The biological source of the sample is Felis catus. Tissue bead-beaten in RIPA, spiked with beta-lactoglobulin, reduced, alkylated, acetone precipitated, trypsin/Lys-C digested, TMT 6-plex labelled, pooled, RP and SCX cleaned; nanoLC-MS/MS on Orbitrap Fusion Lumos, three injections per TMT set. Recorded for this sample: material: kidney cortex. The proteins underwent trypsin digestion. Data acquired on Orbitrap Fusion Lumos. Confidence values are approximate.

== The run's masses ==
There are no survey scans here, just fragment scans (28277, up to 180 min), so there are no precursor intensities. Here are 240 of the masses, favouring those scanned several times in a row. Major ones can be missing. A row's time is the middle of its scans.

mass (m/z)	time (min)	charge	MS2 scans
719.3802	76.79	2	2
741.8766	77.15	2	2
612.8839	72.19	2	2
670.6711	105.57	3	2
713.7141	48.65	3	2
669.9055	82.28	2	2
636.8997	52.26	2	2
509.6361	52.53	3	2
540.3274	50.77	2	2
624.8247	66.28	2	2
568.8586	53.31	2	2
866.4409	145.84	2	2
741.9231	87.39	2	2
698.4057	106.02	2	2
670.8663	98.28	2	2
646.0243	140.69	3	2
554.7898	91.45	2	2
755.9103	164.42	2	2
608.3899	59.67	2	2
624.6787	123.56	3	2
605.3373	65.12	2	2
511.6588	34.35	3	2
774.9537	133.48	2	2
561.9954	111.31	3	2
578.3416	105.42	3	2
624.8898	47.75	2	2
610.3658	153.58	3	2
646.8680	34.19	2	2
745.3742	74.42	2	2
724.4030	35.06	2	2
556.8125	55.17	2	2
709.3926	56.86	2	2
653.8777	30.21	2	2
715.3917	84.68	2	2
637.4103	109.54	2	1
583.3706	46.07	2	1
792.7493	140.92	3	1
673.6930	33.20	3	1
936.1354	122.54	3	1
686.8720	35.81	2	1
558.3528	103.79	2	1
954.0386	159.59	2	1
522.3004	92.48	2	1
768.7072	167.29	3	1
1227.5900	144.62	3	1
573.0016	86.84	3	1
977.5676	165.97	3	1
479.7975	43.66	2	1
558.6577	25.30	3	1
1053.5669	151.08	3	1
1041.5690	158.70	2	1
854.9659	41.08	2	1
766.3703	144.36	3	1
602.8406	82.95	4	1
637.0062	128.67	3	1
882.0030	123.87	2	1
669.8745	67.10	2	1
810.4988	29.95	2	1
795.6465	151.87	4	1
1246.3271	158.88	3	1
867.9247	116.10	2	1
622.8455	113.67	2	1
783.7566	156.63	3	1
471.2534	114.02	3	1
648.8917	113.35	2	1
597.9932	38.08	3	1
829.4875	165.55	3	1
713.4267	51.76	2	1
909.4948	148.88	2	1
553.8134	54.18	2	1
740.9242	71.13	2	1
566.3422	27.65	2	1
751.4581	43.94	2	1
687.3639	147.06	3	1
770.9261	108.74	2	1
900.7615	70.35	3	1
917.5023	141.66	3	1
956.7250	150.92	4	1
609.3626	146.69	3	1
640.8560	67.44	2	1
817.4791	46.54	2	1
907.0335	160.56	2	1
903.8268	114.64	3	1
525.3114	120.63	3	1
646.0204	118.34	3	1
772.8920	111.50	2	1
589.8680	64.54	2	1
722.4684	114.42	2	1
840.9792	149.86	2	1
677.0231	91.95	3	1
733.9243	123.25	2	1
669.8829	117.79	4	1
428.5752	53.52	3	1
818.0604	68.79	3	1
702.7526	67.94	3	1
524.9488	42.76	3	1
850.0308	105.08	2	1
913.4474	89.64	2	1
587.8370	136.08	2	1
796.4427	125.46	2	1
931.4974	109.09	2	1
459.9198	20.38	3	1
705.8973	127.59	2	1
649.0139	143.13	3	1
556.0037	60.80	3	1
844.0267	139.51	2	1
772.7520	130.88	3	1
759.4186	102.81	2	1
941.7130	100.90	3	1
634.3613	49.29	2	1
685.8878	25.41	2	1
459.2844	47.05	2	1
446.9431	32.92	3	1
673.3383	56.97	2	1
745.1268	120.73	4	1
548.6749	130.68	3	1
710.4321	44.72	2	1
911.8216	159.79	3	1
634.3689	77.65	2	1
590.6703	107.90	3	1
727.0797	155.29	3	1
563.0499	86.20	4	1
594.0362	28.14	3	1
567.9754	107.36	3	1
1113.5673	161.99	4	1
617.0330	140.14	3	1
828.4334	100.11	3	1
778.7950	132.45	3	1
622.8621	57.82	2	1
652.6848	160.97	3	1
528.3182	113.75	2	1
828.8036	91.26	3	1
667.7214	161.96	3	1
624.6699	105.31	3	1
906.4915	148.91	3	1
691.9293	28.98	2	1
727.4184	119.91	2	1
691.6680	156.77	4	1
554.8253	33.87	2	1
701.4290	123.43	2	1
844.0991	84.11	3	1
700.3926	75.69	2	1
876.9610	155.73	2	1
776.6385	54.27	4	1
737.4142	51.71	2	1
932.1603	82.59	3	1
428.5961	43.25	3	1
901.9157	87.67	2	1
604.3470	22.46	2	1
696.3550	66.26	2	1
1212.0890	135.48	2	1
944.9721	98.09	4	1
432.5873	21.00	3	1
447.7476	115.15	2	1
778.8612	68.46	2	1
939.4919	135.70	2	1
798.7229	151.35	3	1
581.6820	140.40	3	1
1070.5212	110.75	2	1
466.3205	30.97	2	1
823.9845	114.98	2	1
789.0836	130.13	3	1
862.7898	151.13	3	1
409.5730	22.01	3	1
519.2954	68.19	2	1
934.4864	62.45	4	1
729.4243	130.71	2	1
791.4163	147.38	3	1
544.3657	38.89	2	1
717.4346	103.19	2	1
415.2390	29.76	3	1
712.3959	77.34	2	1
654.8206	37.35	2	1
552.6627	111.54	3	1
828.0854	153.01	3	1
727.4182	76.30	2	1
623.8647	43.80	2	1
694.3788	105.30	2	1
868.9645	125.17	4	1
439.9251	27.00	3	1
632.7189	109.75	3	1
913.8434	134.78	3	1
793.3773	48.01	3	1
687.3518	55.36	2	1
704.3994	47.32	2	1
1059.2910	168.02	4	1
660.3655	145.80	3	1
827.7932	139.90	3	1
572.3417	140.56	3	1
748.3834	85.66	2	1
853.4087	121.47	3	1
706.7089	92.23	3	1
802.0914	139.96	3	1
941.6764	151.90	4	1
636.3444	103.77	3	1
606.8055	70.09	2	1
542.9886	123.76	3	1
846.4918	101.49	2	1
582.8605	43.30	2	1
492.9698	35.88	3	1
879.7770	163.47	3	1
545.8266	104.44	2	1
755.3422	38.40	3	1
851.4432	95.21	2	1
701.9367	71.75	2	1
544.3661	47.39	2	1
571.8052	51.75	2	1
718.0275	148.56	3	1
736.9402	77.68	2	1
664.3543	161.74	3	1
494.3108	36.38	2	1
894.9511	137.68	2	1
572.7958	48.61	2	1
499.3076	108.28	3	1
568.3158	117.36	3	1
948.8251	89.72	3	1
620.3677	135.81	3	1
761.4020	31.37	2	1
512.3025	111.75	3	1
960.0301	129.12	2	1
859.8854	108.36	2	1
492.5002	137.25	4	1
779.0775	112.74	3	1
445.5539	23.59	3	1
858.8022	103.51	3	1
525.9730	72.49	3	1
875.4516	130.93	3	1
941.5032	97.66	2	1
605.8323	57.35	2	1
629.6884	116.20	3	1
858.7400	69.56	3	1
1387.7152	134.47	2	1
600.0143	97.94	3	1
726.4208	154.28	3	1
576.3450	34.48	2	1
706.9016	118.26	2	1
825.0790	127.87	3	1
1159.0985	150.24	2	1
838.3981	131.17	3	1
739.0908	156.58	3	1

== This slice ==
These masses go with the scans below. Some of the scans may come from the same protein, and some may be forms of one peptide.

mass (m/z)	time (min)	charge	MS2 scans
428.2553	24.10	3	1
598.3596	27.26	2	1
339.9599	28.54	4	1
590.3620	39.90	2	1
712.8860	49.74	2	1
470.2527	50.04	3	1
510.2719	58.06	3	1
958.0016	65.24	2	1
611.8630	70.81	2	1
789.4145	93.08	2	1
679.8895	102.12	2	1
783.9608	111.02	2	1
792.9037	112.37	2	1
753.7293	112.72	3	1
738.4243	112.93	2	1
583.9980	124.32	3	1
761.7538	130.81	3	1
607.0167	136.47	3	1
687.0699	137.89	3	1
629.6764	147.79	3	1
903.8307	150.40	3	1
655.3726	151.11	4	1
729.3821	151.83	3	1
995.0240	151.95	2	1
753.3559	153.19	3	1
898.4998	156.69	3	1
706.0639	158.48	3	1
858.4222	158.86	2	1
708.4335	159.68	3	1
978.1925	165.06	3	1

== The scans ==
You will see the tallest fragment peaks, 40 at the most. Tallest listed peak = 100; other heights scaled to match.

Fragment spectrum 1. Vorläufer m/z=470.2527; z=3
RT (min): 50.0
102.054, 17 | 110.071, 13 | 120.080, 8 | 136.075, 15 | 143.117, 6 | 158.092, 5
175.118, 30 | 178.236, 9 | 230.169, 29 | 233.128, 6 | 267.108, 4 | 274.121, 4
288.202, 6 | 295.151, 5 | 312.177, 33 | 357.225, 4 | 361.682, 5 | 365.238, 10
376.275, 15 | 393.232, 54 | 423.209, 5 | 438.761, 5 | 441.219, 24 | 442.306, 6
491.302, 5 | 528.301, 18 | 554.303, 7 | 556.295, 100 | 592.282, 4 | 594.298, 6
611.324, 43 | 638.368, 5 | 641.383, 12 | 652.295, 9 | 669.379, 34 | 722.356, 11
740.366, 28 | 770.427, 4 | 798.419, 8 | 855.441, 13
Interpreted peaks: y1 175.118, y2 312.177, y3 441.219, y4 554.303, y5 611.324, y6 740.366, b1 393.232, b2 556.295, b3 669.379, b4 798.419, b5 855.441, y1-NH3 158.092, y2-NH3 295.151, y3-H2O 423.209, y5-NH3 594.298, y6-H2O 722.356, y6-H2O++ 361.682, a1 365.238, a2 528.301, a3 641.383, a4 770.427, internal EH 267.108, Imm-E 102.054, Imm-H 110.071, Imm-Y 136.075, cleaved tag 230.169
Assignment: [+229.1629]-YYIEGIEHR (secure)
Source protein: Vacuolar protein sorting 13 homolog A (VPS13A, A0ABI7YWS2)

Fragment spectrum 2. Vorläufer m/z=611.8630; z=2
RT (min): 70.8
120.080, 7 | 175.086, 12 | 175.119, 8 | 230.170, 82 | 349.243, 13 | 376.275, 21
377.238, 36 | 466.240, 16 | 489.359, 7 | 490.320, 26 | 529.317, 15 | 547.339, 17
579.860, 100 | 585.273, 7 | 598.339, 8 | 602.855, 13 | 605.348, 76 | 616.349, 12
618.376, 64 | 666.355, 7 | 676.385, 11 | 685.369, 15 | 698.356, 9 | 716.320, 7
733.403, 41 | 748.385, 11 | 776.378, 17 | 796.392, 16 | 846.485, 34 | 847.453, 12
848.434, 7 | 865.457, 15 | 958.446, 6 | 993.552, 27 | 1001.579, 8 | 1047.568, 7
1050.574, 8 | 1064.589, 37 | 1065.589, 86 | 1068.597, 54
Interpreted peaks: y1 376.275, y3 547.339, y4 618.376, y6 846.485, b1 377.238, b2 490.320, b3 605.348, b4 676.385, b5 733.403, b6 847.453, a1 349.243, parent-H2O++ 602.855, Imm-F 120.080, cleaved tag 230.170
Assignment: [+229.1629]-FLDAGNK[+229.1629] (secure)
Source protein: Protein disulfide-isomerase (PDIA3, A0ABI8ACP4)

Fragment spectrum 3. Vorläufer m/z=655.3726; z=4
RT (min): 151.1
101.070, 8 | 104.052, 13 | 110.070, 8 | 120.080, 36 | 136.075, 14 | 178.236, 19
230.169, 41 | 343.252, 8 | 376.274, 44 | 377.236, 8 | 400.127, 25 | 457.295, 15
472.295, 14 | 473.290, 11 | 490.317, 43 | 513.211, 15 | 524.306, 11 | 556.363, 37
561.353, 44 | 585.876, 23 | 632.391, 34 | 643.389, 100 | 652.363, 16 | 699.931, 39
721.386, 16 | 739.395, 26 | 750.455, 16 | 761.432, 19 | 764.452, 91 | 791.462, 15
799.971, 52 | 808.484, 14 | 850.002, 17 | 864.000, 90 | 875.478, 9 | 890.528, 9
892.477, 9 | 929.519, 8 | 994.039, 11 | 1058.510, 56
Interpreted peaks: y1 376.274, y2 490.317, y3 561.353, y4 632.391, y5 761.432, y6 892.477, b1 343.252, b2 472.295, b6++ 585.876, b7++ 643.389, b8++ 699.931, b9++ 764.452, b10++ 799.971, b11++ 864.000, b12++ 929.519, b13++ 994.039, y2-NH3 473.290, b10-NH3++ 791.462, Imm-Q 101.070, Imm-M 104.052, cleaved tag 230.169
Assignment: [+229.1629]-LEIDLK[+229.1629]DLEAQMEAANK[+229.1629] (secure)
Source protein: Myosin heavy chain 10 (MYH10, A0ABI7YZ31)

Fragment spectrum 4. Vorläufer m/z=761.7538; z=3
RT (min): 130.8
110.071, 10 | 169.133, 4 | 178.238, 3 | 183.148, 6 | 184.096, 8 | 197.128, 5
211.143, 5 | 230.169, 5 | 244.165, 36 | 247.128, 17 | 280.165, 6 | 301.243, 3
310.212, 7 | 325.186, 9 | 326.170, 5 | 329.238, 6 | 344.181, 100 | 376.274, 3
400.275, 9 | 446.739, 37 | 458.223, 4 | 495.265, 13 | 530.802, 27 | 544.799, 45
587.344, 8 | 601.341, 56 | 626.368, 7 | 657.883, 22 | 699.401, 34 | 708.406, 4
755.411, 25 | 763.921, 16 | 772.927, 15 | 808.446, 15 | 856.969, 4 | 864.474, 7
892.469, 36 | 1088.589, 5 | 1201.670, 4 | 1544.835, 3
Interpreted peaks: y1 376.274, b6++ 587.344, b8++ 708.406, b9 1544.835, b9++ 772.927, b10++ 808.446, y2-H2O++ 244.165, b8-H2O++ 699.401, b9-H2O++ 763.921
Assignment: [+229.1629]-EN[+0.9840]EK[+229.1629]GRLEEAYEK[+229.1629] (uncertain)
Source protein: Exocyst complex component Sec8 (EXOC4, A0ABI7WRG9), if the peptide is right

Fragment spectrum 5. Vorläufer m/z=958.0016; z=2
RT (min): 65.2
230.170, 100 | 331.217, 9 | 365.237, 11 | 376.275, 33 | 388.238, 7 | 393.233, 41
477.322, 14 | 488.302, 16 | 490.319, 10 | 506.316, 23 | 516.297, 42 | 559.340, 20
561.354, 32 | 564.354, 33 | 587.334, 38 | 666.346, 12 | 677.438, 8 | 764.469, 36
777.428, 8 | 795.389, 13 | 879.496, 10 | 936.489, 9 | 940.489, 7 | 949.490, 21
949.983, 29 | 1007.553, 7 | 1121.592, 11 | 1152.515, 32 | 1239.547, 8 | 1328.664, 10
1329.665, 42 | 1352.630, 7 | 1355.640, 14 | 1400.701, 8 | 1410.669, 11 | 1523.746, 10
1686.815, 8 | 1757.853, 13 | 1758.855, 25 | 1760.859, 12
Interpreted peaks: y1 376.275, y2 490.319, y3 561.354, y5 777.428, y6 940.489, y10 1328.664, b1 331.217, b2 388.238, b3 516.297, b4 587.334, a3 488.302, a4 559.340, parent-NH3++ 949.490, cleaved tag 230.170
Assignment: [+229.1629]-TGQAPGFSYTDANK[+229.1629] (secure)
Source protein: Cytochrome c domain-containing protein (CYCS, M3X7H4)

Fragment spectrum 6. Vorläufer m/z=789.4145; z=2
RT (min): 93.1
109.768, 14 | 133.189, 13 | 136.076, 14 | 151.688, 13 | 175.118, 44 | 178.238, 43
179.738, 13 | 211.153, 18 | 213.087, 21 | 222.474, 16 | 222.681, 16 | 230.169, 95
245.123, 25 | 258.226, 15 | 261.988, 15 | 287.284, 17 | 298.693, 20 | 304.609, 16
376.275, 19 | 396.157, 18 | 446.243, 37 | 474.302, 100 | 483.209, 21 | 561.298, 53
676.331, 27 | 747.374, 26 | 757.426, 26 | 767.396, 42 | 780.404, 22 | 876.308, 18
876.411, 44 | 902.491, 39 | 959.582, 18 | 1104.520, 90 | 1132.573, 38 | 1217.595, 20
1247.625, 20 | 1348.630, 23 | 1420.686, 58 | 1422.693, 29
Interpreted peaks: y1 175.118, y4 474.302, y8 902.491, y10 1132.573, b2 446.243, b4 676.331, b5 747.374, b6 876.411, b8 1104.520, b9 1217.595, y2-NH3 245.123, parent-H2O++ 780.404, cleaved tag 230.169
Assignment: [+229.1629]-TDTEAELDLVSR (secure)
Source protein: C-1-tetrahydrofolate synthase, cytoplasmic (MTHFD1, A0ABI8A560)

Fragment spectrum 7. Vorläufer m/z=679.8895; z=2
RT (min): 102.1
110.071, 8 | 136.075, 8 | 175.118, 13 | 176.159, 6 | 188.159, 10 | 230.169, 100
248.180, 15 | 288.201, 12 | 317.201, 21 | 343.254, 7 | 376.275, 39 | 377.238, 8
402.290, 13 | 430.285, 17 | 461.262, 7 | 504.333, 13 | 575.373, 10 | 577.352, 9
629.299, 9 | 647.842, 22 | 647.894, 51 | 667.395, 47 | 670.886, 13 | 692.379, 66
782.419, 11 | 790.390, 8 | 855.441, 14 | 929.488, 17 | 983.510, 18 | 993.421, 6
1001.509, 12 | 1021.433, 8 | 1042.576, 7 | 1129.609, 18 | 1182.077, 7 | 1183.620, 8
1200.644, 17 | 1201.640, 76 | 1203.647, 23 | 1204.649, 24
Interpreted peaks: -
Assignment: unassigned

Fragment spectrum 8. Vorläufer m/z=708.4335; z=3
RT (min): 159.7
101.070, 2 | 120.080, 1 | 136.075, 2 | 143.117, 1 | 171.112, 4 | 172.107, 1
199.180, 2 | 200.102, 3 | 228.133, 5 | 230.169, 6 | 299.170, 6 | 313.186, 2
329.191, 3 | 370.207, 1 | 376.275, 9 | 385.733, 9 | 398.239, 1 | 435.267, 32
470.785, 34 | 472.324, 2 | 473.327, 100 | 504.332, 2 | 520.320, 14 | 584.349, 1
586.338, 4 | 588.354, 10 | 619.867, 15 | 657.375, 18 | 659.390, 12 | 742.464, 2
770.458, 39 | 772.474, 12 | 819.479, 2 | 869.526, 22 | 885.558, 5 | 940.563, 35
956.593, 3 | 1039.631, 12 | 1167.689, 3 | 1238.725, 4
Interpreted peaks: y1 376.275, y2 473.327, y3 588.354, y4 659.390, y5 772.474, y6 885.558, y7 956.593, b3 586.338, b4 657.375, b5 770.458, b6 869.526, b7 940.563, b8 1039.631, b9 1167.689, b10 1238.725, a5 742.464, internal VA-CO 143.117, internal VA 171.112, internal QA-CO 172.107, internal QA 200.102, internal VQ 228.133, internal AVQ 299.170, internal QAI 313.186, internal AVQA 370.207, internal VAVQ 398.239, Imm-Q 101.070, cleaved tag 230.169
Assignment: [+229.1629]-INEAIVAVQAIIADPK[+229.1629] (secure)
Source protein: RNA transcription, translation and transport factor protein (RTRAF, A0ABI7WF16)

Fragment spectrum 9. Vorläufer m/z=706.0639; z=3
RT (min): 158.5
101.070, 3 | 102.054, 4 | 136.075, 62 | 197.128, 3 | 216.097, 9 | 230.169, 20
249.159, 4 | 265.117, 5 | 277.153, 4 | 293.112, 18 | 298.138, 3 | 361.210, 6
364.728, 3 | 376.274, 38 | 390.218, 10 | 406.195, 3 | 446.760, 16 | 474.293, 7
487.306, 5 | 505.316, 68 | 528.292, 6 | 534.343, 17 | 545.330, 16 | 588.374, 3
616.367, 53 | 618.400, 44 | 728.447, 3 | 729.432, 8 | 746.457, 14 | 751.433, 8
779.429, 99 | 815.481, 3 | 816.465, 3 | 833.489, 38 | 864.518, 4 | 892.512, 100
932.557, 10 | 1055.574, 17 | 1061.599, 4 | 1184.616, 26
Interpreted peaks: y1 376.274, y2 505.316, y3 618.400, y4 746.457, y5 833.489, y6 932.557, y7 1061.599, b1 361.210, b2 474.293, b3 545.330, b4 616.367, b5 779.429, b6 892.512, b7 1055.574, b8 1184.616, y2-H2O 487.306, y4-H2O 728.447, y4-NH3 729.432, y4-H2O++ 364.728, y5-H2O 815.481, y5-NH3 816.465, a4 588.374, a5 751.433, a6 864.518, internal SQ 216.097, internal YL-CO 249.159, internal YE-CO 265.117, internal YL 277.153, internal YE 293.112, internal LYE 406.195, Imm-Q 101.070, Imm-E 102.054, Imm-Y 136.075, cleaved tag 230.169
Assignment: [+229.1629]-MLAAYLYEVSQLEK[+229.1629] (secure)
Source protein: Cytosolic non-specific dipeptidase (CNDP2, A0ABI7X4T6)

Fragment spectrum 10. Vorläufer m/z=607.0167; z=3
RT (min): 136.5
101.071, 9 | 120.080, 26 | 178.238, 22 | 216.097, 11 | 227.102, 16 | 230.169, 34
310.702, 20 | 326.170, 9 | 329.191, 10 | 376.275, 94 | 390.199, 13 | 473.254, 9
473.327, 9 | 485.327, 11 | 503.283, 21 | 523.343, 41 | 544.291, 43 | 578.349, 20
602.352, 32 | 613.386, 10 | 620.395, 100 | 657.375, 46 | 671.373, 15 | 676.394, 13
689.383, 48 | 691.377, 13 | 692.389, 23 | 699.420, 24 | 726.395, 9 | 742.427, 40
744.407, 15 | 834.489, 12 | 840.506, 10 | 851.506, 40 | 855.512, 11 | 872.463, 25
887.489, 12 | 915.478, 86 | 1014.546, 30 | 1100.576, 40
Interpreted peaks: y1 376.275, y2 523.343, y3 620.395, y3++ 310.702, y5 834.489, b2 473.254, b3 544.291, b4 657.375, b5 744.407, b6 872.463, b8 1100.576, b5-H2O 726.395, internal SQ 216.097, Imm-Q 101.071, Imm-F 120.080, cleaved tag 230.169
Assignment: [+229.1629]-ENALSQLDVPFK[+229.1629] (secure)
Source protein: Vacuolar protein sorting 13 homolog A (VPS13A, A0ABI7YWS2)
Probable second peptide in the scan: [+229.1629]-ALAQEILPQAPIAVR (3+, m/z 607.04): b3 485.327, b4 613.386, b5 742.427, y8 851.506, b6 855.512

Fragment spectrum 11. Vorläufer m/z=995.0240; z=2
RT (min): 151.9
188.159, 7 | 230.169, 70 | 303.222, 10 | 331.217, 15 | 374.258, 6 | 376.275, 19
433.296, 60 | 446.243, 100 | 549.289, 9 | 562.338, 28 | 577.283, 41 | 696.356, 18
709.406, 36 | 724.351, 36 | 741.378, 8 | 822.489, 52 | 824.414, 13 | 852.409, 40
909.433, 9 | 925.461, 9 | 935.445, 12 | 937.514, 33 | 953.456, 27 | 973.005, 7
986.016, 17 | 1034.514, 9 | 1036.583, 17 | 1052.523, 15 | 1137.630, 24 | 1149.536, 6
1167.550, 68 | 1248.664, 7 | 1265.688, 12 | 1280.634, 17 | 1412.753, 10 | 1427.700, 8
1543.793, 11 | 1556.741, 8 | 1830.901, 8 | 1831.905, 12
Interpreted peaks: y1 376.275, y2 433.296, y3 562.338, y4 709.406, y5 822.489, y6 937.514, y7 1036.583, y8 1137.630, y9 1265.688, y10 1412.753, y11 1543.793, b1 331.217, b2 446.243, b3 577.283, b4 724.351, b5 852.409, b6 953.456, b7 1052.523, b8 1167.550, b9 1280.634, b10 1427.700, b11 1556.741, y9-NH3 1248.664, b6-H2O 935.445, b7-H2O 1034.514, b8-H2O 1149.536, a1 303.222, a3 549.289, a4 696.356, a5 824.414, a6 925.461, parent-H2O++ 986.016, cleaved tag 230.169
Assignment: [+229.1629]-TDMFQTVDLFEGK[+229.1629] (secure)
Source protein: Transgelin (TAGLN, A0ABI8ADB1)

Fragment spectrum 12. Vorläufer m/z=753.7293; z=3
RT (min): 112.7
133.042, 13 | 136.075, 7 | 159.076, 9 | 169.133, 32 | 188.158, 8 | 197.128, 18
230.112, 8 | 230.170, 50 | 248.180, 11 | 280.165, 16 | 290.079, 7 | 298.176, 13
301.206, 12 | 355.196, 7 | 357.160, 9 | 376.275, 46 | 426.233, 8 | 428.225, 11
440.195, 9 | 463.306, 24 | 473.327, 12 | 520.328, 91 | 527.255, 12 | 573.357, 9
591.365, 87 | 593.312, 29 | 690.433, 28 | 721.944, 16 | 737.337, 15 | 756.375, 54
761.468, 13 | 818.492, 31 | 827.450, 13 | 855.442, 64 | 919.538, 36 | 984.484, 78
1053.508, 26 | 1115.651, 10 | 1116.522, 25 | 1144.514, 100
Interpreted peaks: y1 376.275, y2 463.306, y3 520.328, y4 591.365, y5 690.433, y6 761.468, y7 818.492, y8 919.538, y10 1115.651, b1 301.206, b3 593.312, b4 756.375, b5 855.442, b6 984.484, b7 1144.514, y4-H2O 573.357, a5 827.450, a7 1116.522, internal TG 159.076, internal PV-CO 169.133, internal PV 197.128, internal TGA 230.112, internal PVT-H2O 280.165, internal EC[+57.0215] 290.079, internal PVT 298.176, internal PVTG 355.196, internal C[+57.0215]PV 357.160, internal PVTGA 426.233, Imm-C(cam) 133.042, Imm-Y 136.075, cleaved tag 230.170
Assignment: [+229.1629]-AYEYVEC[+57.0215]PVTGAVAGSK[+229.1629] (secure)
Source protein: Holocytochrome c-type synthase (HCCS, A0ABI7VW96)

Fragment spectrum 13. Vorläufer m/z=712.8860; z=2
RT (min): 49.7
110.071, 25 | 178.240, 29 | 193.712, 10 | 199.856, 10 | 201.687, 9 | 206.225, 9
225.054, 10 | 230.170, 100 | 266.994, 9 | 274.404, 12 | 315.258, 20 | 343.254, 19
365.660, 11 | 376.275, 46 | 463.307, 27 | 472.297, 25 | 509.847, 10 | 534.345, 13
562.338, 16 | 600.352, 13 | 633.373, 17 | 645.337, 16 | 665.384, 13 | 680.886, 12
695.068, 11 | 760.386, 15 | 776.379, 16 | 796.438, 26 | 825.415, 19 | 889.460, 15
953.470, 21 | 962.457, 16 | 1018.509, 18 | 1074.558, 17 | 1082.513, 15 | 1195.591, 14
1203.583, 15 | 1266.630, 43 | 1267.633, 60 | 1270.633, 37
Interpreted peaks: y1 376.275, y2 463.307, y3 534.345, y4 665.384, y5 825.415, y6 953.470, y7 1082.513, b1 343.254, b2 472.297, b3 600.352, b4 760.386, b6 962.457, a1 315.258, cleaved tag 230.170
Assignment: [+229.1629]-LEQC[+57.0215]MASK[+229.1629] (secure)
Source protein: Exocyst complex component Sec8 (EXOC4, A0ABI7WRG9)
Probable second peptide in the scan: [+229.1629]-TGQEMIEANHYAADK[+229.1629] (3+, m/z 712.70): y3 562.338, y4 633.373, b4 645.337, b5 776.379, y5 796.438, b6 889.460, b7 1018.509, b9 1203.583

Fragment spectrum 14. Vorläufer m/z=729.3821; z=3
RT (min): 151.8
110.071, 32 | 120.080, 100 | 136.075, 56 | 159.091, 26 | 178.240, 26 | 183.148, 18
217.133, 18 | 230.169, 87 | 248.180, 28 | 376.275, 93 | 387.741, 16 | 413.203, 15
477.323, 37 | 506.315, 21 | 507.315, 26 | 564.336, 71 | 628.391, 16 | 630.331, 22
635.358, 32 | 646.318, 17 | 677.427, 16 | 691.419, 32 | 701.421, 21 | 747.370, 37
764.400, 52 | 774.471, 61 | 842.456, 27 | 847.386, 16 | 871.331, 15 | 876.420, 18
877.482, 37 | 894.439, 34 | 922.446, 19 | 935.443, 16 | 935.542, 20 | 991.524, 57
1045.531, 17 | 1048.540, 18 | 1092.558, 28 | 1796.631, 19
Interpreted peaks: y1 376.275, y2 507.315, y3 564.336, y4 677.427, y5 774.471, y5++ 387.741, y7 1048.540, b2 506.315, b3 635.358, b4 764.400, b5 877.482, b6 991.524, Imm-F 120.080, Imm-Y 136.075, cleaved tag 230.169
Assignment: [+229.1629]-YLEELNFC[+57.0215]NPLGMK[+229.1629] (secure)
Source protein: Ubiquitin carboxyl-terminal hydrolase (USP11, A0ABI7W8L7)

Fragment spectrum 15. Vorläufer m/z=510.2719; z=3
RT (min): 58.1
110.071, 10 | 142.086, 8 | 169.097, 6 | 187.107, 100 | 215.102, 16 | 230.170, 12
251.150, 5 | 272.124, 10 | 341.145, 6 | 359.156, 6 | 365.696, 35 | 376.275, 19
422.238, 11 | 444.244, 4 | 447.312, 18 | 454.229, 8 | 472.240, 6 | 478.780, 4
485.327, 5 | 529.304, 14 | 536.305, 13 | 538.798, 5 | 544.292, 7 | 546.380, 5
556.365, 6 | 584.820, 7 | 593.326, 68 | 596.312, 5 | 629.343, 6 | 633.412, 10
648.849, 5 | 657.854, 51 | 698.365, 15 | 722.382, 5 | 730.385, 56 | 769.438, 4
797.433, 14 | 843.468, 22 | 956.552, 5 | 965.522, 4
Interpreted peaks: y1 376.275, y2 536.305, y3 593.326, y4 730.385, y4++ 365.696, y5 843.468, y5++ 422.238, y6 956.552, y6++ 478.780, y7++ 529.304, y9++ 629.343, y10++ 657.854, b2 215.102, b3 272.124, y8-H2O++ 584.820, y10-H2O++ 648.849, a2 187.107, internal LH 251.150, internal GAET 359.156, Imm-H 110.071, cleaved tag 230.170
Assignment: DVGAETLLHGC[+57.0215]K[+229.1629] (secure)
Source protein: Cytosolic non-specific dipeptidase (CNDP2, A0ABI7X4T6)

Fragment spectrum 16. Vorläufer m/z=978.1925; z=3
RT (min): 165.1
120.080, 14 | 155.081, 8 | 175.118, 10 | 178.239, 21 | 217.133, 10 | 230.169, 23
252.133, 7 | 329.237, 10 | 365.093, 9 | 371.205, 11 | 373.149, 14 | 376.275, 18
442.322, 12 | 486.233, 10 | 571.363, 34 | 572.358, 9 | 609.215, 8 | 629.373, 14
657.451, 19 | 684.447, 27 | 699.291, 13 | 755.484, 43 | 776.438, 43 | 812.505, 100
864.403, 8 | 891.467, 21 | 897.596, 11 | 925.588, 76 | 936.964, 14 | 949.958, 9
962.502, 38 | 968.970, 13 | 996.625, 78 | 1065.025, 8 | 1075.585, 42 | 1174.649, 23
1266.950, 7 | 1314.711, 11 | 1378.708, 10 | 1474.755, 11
Interpreted peaks: y1 175.118, y6 629.373, y7 776.438, y8 891.467, y9 962.502, y10 1075.585, y11 1174.649, y13 1378.708, y18++ 968.970, b1 329.237, b2 442.322, b3 571.363, b4 684.447, b5 755.484, b6 812.505, b7 925.588, b8 996.625, y13-CH4SO 1314.711, a7 897.596, internal PG 155.081, internal PGP 252.133, internal C[+57.0215]GM[+15.9949] 365.093, internal PFC[+57.0215]GM[+15.9949] 609.215, Imm-F 120.080, cleaved tag 230.169
Assignment: [+229.1629]-VLELAGLAPGPFC[+57.0215]GM[+15.9949]VLADFGAQVVR (secure)
Source protein: Alpha-methylacyl-CoA racemase (SLC45A2, A0ABI7Y157)

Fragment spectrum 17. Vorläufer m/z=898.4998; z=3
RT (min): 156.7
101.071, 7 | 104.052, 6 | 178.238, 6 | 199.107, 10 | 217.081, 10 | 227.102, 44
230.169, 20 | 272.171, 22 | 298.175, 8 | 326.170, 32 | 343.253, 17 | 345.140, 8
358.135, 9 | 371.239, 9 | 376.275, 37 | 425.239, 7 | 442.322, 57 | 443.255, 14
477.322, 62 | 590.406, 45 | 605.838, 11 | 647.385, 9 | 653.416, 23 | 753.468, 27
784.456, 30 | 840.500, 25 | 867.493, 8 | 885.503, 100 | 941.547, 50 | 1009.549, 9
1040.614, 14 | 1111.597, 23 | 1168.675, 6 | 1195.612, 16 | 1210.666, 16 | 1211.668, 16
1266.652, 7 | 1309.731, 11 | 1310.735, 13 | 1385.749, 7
Interpreted peaks: y1 376.275, y2 477.322, y3 590.406, y4 753.468, y5 840.500, y6 941.547, y7 1040.614, y8 1168.675, b1 343.253, b2 442.322, b4 653.416, b5 784.456, b6 885.503, b8 1111.597, b9 1210.666, b10 1309.731, b6-H2O 867.493, internal TP 199.107, internal SE 217.081, internal PE 227.102, internal PEV 326.170, internal SEQ 345.140, internal PEVV 425.239, Imm-Q 101.071, Imm-M 104.052, cleaved tag 230.169, b9 13C 1211.668, b10 13C 1310.735
Assignment: [+229.1629]-LVPNMTPEVVSEQVTSYLTK[+229.1629] (secure)
Source protein: Cytosolic non-specific dipeptidase (CNDP2, A0ABI7X4T6)

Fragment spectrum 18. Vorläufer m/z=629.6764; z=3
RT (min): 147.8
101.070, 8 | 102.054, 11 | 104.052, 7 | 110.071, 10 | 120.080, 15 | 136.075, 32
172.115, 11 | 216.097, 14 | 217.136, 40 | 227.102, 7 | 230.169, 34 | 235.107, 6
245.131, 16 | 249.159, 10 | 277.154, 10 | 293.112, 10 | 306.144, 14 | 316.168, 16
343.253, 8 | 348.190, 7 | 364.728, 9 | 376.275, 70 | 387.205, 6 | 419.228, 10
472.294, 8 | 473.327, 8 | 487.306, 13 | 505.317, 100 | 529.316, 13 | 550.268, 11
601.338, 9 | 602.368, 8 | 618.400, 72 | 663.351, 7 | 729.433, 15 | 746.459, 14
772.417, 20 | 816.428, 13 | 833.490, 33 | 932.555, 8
Against scan 9, this peptide measures about 229.16 Da lighter. Recurring here: scan 9's y1, y2, y3, y4, y5 and y6. Shifted by that mass: scan 9's b2 to 245.131, b3 to 316.168, b4 to 387.205, b5 to 550.268, b6 to 663.351.
Interpreted peaks: y1 376.275, y2 505.317, y3 618.400, y4 746.459, y5 833.490, y6 932.555, b2 245.131, b3 316.168, b4 387.205, b5 550.268, b6 663.351, y2-H2O 487.306, y4-NH3 729.433, y4-H2O++ 364.728, a2 217.136, internal SQ 216.097, internal AY 235.107, internal YL-CO 249.159, internal YL 277.154, internal YE 293.112, internal AAY 306.144, internal AYL 348.190, internal LAAY 419.228, Imm-Q 101.070, Imm-E 102.054, Imm-M 104.052, Imm-Y 136.075, cleaved tag 230.169
Assignment: MLAAYLYEVSQLEK[+229.1629] (secure)
Source protein: Cytosolic non-specific dipeptidase (CNDP2, A0ABI7X4T6)

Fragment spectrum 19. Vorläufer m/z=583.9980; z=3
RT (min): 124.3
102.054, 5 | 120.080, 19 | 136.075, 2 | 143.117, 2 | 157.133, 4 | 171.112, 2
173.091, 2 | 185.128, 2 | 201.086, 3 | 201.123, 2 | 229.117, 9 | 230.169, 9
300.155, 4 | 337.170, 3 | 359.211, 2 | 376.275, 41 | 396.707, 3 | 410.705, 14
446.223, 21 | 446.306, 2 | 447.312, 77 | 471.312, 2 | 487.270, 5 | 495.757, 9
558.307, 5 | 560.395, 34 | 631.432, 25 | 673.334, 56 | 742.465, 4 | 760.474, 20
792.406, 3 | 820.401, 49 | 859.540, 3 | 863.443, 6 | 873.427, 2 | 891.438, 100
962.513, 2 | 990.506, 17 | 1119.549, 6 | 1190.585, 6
Interpreted peaks: y1 376.275, y2 447.312, y3 560.395, y4 631.432, y5 760.474, y6 859.540, b1 359.211, b2 487.270, b3 558.307, b4 673.334, b5 820.401, b6 891.438, b7 990.506, b8 1119.549, b9 1190.585, y5-H2O 742.465, b6-H2O 873.427, a5 792.406, a6 863.443, a7 962.513, internal AV-CO 143.117, internal AL-CO 157.133, internal AV 171.112, internal EA-CO 173.091, internal AL 185.128, internal EA 201.086, internal VE-CO 201.123, internal VE 229.117, internal AVE 300.155, Imm-E 102.054, Imm-F 120.080, cleaved tag 230.169
Assignment: [+229.1629]-EQADFAVEALAK[+229.1629] (secure)
Source protein: Myosin heavy chain 10 (MYH10, A0ABI7YZ31)

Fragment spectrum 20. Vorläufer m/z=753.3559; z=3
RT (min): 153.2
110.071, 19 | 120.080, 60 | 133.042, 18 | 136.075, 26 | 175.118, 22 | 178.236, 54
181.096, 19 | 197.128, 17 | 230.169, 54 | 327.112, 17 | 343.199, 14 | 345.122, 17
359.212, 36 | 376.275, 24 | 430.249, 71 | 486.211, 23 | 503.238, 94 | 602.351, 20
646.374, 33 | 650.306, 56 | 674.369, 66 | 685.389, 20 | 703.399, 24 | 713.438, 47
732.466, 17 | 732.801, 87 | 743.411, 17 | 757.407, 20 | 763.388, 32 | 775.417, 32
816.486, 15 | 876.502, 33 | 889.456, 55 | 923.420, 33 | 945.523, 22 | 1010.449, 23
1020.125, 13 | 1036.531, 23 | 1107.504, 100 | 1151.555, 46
Interpreted peaks: y1 175.118, y4 503.238, y5 650.306, y6 763.388, y7 923.420, y8 1010.449, y9 1107.504, b1 359.212, b2 430.249, b4 674.369, b5 775.417, b6 889.456, b7 1036.531, b8 1151.555, y4-NH3 486.211, b5-H2O 757.407, a4 646.374, internal PSC[+57.0215]-H2O 327.112, internal PSC[+57.0215] 345.122, Imm-F 120.080, Imm-C(cam) 133.042, cleaved tag 230.169
Assignment: [+229.1629]-EAPFTNFDPSC[+57.0215]LFPAC[+57.0215]R (secure)
Source protein: Carbonic anhydrase (CA3, A0ABI7XYG0)

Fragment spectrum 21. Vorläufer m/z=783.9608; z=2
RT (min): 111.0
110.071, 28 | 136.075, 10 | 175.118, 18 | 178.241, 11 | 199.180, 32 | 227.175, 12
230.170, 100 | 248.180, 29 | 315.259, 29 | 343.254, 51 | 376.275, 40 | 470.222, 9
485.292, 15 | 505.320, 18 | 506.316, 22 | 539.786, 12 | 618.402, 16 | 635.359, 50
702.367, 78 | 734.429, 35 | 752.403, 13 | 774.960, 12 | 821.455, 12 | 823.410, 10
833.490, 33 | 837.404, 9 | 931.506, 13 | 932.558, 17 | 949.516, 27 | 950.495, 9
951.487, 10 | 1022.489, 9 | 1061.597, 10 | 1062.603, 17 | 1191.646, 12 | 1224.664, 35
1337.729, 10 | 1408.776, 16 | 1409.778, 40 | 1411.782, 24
Compared with scan 18, this peptide measures about 320.10 Da lighter. The peaks in common include scan 18's y1, y2, y3, y5 and y6. Shifted by that mass: scan 18's b6 to 343.254 (b1 here).
Interpreted peaks: y1 376.275, y2 505.320, y3 618.402, y5 833.490, y6 932.558, y7 1061.597, y8 1224.664, b1 343.254, b2 506.316, b3 635.359, b4 734.429, b5 821.455, b6 949.516, b7 1062.603, b8 1191.646, b6-H2O 931.506, a1 315.259, parent-H2O++ 774.960, Imm-Y 136.075, cleaved tag 230.170
Assignment: [+229.1629]-LYEVSQLEK[+229.1629] (secure)
Source protein: Cytosolic non-specific dipeptidase (CNDP2, A0ABI7X4T6)

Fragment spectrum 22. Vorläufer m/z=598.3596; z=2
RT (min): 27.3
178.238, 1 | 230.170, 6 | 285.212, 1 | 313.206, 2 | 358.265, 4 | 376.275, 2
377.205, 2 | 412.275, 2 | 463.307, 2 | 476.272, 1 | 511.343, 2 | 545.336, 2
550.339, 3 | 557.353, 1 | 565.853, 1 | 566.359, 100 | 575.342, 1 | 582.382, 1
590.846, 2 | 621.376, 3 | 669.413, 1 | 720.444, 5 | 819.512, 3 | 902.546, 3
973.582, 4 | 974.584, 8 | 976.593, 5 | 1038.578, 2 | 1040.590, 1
Interpreted peaks: y1 376.275, y2 463.307, y3 550.339, y4 621.376, y5 720.444, y6 819.512, b1 377.205, b2 476.272, b3 575.342, y1-H2O 358.265, b2-CH4SO 412.275, b3-CH4SO 511.343, b4-CH4SO 582.382, b5-CH4SO 669.413, parent-CH4SO++ 566.359, cleaved tag 230.170
Assignment: [+229.1629]-M[+15.9949]VVASSK[+229.1629] (probable)
Source protein: C-1-tetrahydrofolate synthase, cytoplasmic (MTHFD1, A0ABI8A560)

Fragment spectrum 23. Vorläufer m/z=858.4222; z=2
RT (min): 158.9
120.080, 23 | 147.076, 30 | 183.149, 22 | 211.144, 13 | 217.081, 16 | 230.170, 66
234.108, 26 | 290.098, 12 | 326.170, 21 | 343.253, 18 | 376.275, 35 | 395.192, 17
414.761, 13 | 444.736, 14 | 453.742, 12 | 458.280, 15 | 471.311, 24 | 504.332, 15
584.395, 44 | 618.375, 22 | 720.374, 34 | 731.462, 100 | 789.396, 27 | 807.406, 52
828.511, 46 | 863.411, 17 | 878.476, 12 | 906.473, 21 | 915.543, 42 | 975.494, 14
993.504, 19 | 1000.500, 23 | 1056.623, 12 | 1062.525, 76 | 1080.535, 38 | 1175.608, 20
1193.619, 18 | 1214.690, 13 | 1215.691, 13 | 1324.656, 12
Interpreted peaks: y1 147.076, y2 234.108, b1 343.253, b2 458.280, b4 720.374, b5 807.406, b6 906.473, b7 993.504, b8 1080.535, b9 1193.619, b10 1324.656, y2-NH3 217.081, b5-H2O 789.396, b7-H2O 975.494, b8-H2O 1062.525, b9-H2O 1175.608, a6 878.476, Imm-F 120.080, cleaved tag 230.170
Assignment: [+229.1629]-IDFDSVSSIMASSQ (secure)
Source protein: Eukaryotic translation initiation factor 3 subunit K (EIF3K, A0ABI8AC69)

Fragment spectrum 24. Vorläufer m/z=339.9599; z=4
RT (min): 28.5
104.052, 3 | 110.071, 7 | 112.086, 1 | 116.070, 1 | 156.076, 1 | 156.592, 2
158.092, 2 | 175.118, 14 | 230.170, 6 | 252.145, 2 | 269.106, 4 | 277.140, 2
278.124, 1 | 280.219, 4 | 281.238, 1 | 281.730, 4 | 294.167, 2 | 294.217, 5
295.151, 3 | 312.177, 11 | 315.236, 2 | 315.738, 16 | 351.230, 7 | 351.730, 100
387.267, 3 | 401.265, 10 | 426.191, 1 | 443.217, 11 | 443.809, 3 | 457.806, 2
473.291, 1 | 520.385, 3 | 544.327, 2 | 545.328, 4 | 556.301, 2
Interpreted peaks: y1 175.118, y2 312.177, y2++ 156.592, y3 443.217, y4 556.301, b1++ 294.217, b2++ 351.730, b3++ 401.265, b4++ 457.806, y1-NH3 158.092, y2-H2O 294.167, y2-NH3 295.151, y3-NH3 426.191, internal MH 269.106, Imm-M 104.052, Imm-H 110.071, Imm-R-NH3 112.086, cleaved tag 230.170
Assignment: [+229.1629]-K[+229.1629]DVLMHR (secure)
Source protein: Cytosolic non-specific dipeptidase (CNDP2, A0ABI7X4T6)

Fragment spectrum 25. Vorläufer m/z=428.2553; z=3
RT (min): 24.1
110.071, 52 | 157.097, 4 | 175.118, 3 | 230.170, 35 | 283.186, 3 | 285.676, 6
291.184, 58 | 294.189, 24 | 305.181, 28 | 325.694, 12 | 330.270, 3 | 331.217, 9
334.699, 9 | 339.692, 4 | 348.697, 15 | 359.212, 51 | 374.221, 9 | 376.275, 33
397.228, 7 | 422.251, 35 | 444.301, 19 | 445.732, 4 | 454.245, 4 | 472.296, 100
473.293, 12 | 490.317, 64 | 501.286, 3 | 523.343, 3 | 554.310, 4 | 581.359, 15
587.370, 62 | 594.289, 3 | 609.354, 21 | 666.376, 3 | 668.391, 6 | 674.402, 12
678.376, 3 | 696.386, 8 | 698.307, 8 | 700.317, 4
Interpreted peaks: y1 376.275, y2 490.317, y3 587.370, y3++ 294.189, y4 674.402, b1 359.212, b2 472.296, b3 609.354, b3++ 305.181, b4 696.386, b4++ 348.697, b5++ 397.228, b6++ 454.245, y2-NH3 473.293, y3-NH3++ 285.676, b4-H2O 678.376, b4-H2O++ 339.692, b6-NH3++ 445.732, a1 331.217, a2 444.301, a3 581.359, a4 668.391, parent-H2O+++ 422.251, Imm-H 110.071, cleaved tag 230.170
Assignment: [+229.1629]-ELHSPNK[+229.1629] (secure)
Source protein: Cytosolic non-specific dipeptidase (CNDP2, A0ABI7X4T6)

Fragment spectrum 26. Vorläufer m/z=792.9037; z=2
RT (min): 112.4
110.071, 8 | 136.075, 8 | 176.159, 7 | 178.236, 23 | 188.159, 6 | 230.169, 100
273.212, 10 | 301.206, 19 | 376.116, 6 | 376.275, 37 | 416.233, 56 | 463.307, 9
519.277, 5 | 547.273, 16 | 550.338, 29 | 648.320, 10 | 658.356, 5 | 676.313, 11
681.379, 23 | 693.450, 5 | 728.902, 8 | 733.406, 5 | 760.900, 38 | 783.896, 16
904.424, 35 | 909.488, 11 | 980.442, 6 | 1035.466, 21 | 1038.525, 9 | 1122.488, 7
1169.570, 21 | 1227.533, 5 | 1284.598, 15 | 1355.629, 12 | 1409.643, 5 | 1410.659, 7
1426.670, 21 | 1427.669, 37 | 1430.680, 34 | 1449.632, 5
Interpreted peaks: y1 376.275, y2 463.307, y3 550.338, y4 681.379, y6 909.488, y7 1038.525, y8 1169.570, y9 1284.598, b1 301.206, b2 416.233, b3 547.273, b4 676.313, b6 904.424, b7 1035.466, b8 1122.488, a1 273.212, a3 519.277, a4 648.320, parent-H2O++ 783.896, internal DME 376.116, cleaved tag 230.169
Assignment: [+229.1629]-ADMEDLMSSK[+229.1629] (secure)
Source protein: Myosin heavy chain 10 (MYH10, A0ABI7YZ31)

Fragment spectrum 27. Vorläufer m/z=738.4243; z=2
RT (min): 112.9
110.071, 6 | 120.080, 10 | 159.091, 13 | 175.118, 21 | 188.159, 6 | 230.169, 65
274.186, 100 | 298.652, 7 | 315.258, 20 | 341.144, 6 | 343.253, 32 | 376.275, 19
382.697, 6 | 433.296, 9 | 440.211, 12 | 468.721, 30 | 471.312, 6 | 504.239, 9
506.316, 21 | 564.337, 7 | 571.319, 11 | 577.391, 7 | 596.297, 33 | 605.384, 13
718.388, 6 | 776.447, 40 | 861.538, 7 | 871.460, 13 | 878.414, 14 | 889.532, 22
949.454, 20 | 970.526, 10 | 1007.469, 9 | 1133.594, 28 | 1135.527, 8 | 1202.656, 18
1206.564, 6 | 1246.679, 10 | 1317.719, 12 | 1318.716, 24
Interpreted peaks: y1 175.118, y2 274.186, y8 871.460, y9 970.526, y10 1133.594, b1 343.253, b2 506.316, b3 605.384, b5 776.447, b6 889.532, b9 1202.656, a1 315.258, a3 577.391, a6 861.538, cleaved tag 230.169
Assignment: [+229.1629]-IYVGNLPTDVR (secure)
Source protein: RRM domain-containing protein (SRSF9, A0ABI8A1G2)
Probable second peptide in the scan: [+229.1629]-HGGDPADGAAWAC[+57.0215]FPLGER (3+, m/z 738.35): y5 571.319, b4 596.297, y6 718.388, y7 878.414, y8 949.454, b9 1007.469, y9 1135.527, y10 1206.564

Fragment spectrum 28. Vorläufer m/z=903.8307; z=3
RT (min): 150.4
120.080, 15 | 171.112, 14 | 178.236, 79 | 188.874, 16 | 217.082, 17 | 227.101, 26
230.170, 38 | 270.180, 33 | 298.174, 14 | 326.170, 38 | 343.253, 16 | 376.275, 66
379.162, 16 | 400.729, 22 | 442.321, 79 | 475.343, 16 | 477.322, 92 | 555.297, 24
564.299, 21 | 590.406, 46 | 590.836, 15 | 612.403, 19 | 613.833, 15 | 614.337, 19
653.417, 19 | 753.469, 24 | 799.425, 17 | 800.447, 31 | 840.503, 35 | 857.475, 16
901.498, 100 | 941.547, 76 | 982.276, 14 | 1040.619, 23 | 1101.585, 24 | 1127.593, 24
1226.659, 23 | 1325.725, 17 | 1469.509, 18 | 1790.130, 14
Relative to scan 17, the neutral mass is about 15.99 Da heavier. The peaks in common include that scan's b4, y1, y2, y3, y4, y5, y6 and y7. Moved by the same mass: scan 17's b5 to 800.447, b6 to 901.498, b8 to 1127.593, b9 to 1226.659, b10 to 1325.725.
Interpreted peaks: y1 376.275, y2 477.322, y3 590.406, y4 753.469, y5 840.503, y6 941.547, y7 1040.619, b1 343.253, b2 442.321, b4 653.417, b5 800.447, b6 901.498, b8 1127.593, b9 1226.659, b10 1325.725, internal SE 217.082, internal PE 227.101, internal PEV 326.170, cleaved tag 230.170
Assignment: [+229.1629]-LVPNM[+15.9949]TPEVVSEQVTSYLTK[+229.1629] (secure)
Source protein: Cytosolic non-specific dipeptidase (CNDP2, A0ABI7X4T6)

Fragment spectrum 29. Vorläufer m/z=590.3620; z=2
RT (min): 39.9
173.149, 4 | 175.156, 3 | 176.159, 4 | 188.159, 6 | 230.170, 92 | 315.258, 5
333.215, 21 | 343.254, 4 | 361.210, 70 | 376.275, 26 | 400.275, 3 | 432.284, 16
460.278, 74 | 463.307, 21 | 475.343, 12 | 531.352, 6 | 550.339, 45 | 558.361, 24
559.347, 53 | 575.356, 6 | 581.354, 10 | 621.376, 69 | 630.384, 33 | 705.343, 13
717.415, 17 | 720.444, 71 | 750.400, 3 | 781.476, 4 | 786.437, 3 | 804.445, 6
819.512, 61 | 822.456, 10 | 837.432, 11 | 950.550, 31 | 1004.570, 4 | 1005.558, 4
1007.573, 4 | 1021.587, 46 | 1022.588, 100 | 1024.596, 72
Relative to scan 22, the neutral mass is about 16.00 Da lighter. Recurring here: that scan's y1, y2, y3, y4, y5 and y6. Moved by the same mass: that scan's b1 to 361.210, b2 to 460.278, b3 to 559.347.
Interpreted peaks: y1 376.275, y2 463.307, y3 550.339, y4 621.376, y5 720.444, y6 819.512, b1 361.210, b2 460.278, b3 559.347, b4 630.384, b5 717.415, b6 804.445, b6-H2O 786.437, a1 333.215, a2 432.284, a3 531.352, parent-H2O++ 581.354, cleaved tag 230.170
Assignment: [+229.1629]-MVVASSK[+229.1629] (secure)
Source protein: C-1-tetrahydrofolate synthase, cytoplasmic (MTHFD1, A0ABI8A560)

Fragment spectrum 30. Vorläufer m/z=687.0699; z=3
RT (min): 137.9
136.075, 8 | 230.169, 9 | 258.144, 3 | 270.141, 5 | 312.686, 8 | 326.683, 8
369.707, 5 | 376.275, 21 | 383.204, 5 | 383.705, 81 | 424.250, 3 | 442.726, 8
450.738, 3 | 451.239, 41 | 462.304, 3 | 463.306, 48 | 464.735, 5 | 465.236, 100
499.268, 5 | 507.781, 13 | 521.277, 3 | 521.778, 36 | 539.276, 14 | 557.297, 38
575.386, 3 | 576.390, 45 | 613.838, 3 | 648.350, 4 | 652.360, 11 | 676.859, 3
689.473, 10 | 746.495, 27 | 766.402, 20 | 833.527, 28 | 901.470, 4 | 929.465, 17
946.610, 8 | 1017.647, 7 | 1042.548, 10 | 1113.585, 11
Interpreted peaks: y1 376.275, y2 463.306, y3 576.390, y4 689.473, y5 746.495, y6 833.527, y7 946.610, y8 1017.647, b2 424.250, b3 539.276, b3++ 270.141, b4 652.360, b4++ 326.683, b5 766.402, b5++ 383.705, b6 929.465, b6++ 465.236, b7 1042.548, b7++ 521.778, b8 1113.585, b8++ 557.297, b9++ 613.838, b10-H2O++ 648.350, b11-H2O++ 676.859, a6 901.470, internal LSG 258.144, Imm-Y 136.075, cleaved tag 230.169
Assignment: [+229.1629]-GHDINYLALSGILSK[+229.1629] (secure)
Source protein: Alpha-methylacyl-CoA racemase (SLC45A2, A0ABI7Y157)

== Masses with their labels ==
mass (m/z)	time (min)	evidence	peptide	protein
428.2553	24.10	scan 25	[+229.1629]-ELHSPNK[+229.1629]	CNDP2
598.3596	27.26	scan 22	[+229.1629]-M[+15.9949]VVASSK[+229.1629]	MTHFD1
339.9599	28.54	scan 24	[+229.1629]-K[+229.1629]DVLMHR	CNDP2
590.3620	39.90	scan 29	[+229.1629]-MVVASSK[+229.1629]	MTHFD1
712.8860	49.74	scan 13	[+229.1629]-LEQC[+57.0215]MASK[+229.1629]	EXOC4
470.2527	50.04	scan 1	[+229.1629]-YYIEGIEHR	VPS13A
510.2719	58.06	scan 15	DVGAETLLHGC[+57.0215]K[+229.1629]	CNDP2
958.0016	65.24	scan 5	[+229.1629]-TGQAPGFSYTDANK[+229.1629]	CYCS
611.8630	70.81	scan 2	[+229.1629]-FLDAGNK[+229.1629]	PDIA3
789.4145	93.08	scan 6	[+229.1629]-TDTEAELDLVSR	MTHFD1
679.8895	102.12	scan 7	not assigned	-
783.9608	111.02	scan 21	[+229.1629]-LYEVSQLEK[+229.1629]	CNDP2
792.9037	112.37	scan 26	[+229.1629]-ADMEDLMSSK[+229.1629]	MYH10
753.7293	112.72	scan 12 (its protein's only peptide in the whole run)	[+229.1629]-AYEYVEC[+57.0215]PVTGAVAGSK[+229.1629]	HCCS (rests on one peptide)
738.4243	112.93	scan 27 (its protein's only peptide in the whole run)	[+229.1629]-IYVGNLPTDVR	SRSF9 (rests on one peptide)
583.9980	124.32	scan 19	[+229.1629]-EQADFAVEALAK[+229.1629]	MYH10
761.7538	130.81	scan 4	[+229.1629]-EN[+0.9840]EK[+229.1629]GRLEEAYEK[+229.1629] (only a guess)	EXOC4, if the peptide is right
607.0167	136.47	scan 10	[+229.1629]-ENALSQLDVPFK[+229.1629]	VPS13A
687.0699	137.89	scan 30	[+229.1629]-GHDINYLALSGILSK[+229.1629]	SLC45A2
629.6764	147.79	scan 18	MLAAYLYEVSQLEK[+229.1629]	CNDP2
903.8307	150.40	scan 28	[+229.1629]-LVPNM[+15.9949]TPEVVSEQVTSYLTK[+229.1629]	CNDP2
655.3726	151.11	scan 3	[+229.1629]-LEIDLK[+229.1629]DLEAQMEAANK[+229.1629]	MYH10
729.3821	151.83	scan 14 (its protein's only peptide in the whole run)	[+229.1629]-YLEELNFC[+57.0215]NPLGMK[+229.1629]	USP11 (rests on one peptide)
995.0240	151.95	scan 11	[+229.1629]-TDMFQTVDLFEGK[+229.1629]	TAGLN
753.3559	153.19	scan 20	[+229.1629]-EAPFTNFDPSC[+57.0215]LFPAC[+57.0215]R	CA3
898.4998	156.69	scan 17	[+229.1629]-LVPNMTPEVVSEQVTSYLTK[+229.1629]	CNDP2
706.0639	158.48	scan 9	[+229.1629]-MLAAYLYEVSQLEK[+229.1629]	CNDP2
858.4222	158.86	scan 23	[+229.1629]-IDFDSVSSIMASSQ	EIF3K
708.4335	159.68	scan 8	[+229.1629]-INEAIVAVQAIIADPK[+229.1629]	RTRAF
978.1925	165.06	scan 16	[+229.1629]-VLELAGLAPGPFC[+57.0215]GM[+15.9949]VLADFGAQVVR	SLC45A2

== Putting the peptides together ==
- Scans 1 and 10: 2 peptides of Vacuolar protein sorting 13 homolog A (VPS13A, A0ABI7YWS2). These scans cover residues 45-56 and 2152-2160 of its 3204 residues.
- Scans 3, 19 and 26: 3 peptides of Myosin heavy chain 10 (MYH10, A0ABI7YZ31). These scans cover residues 455-466, 1551-1560 and 1662-1678 of its 2016 residues.
- Scans 6, 22 and 29: 2 peptides of C-1-tetrahydrofolate synthase, cytoplasmic (MTHFD1, A0ABI8A560). These scans cover residues 589-595 and 761-772 of its 935 residues.
- Scans 9, 15, 17, 18, 21, 24, 25 and 28: 6 peptides of Cytosolic non-specific dipeptidase (CNDP2, A0ABI7X4T6). These scans cover residues 290-308, 344-363, 367-373 and 462-475 of its 475 residues.
- Scans 16 and 30: 2 peptides of Alpha-methylacyl-CoA racemase (SLC45A2, A0ABI7Y157). These scans cover residues 8-33 and 121-135 of its 362 residues.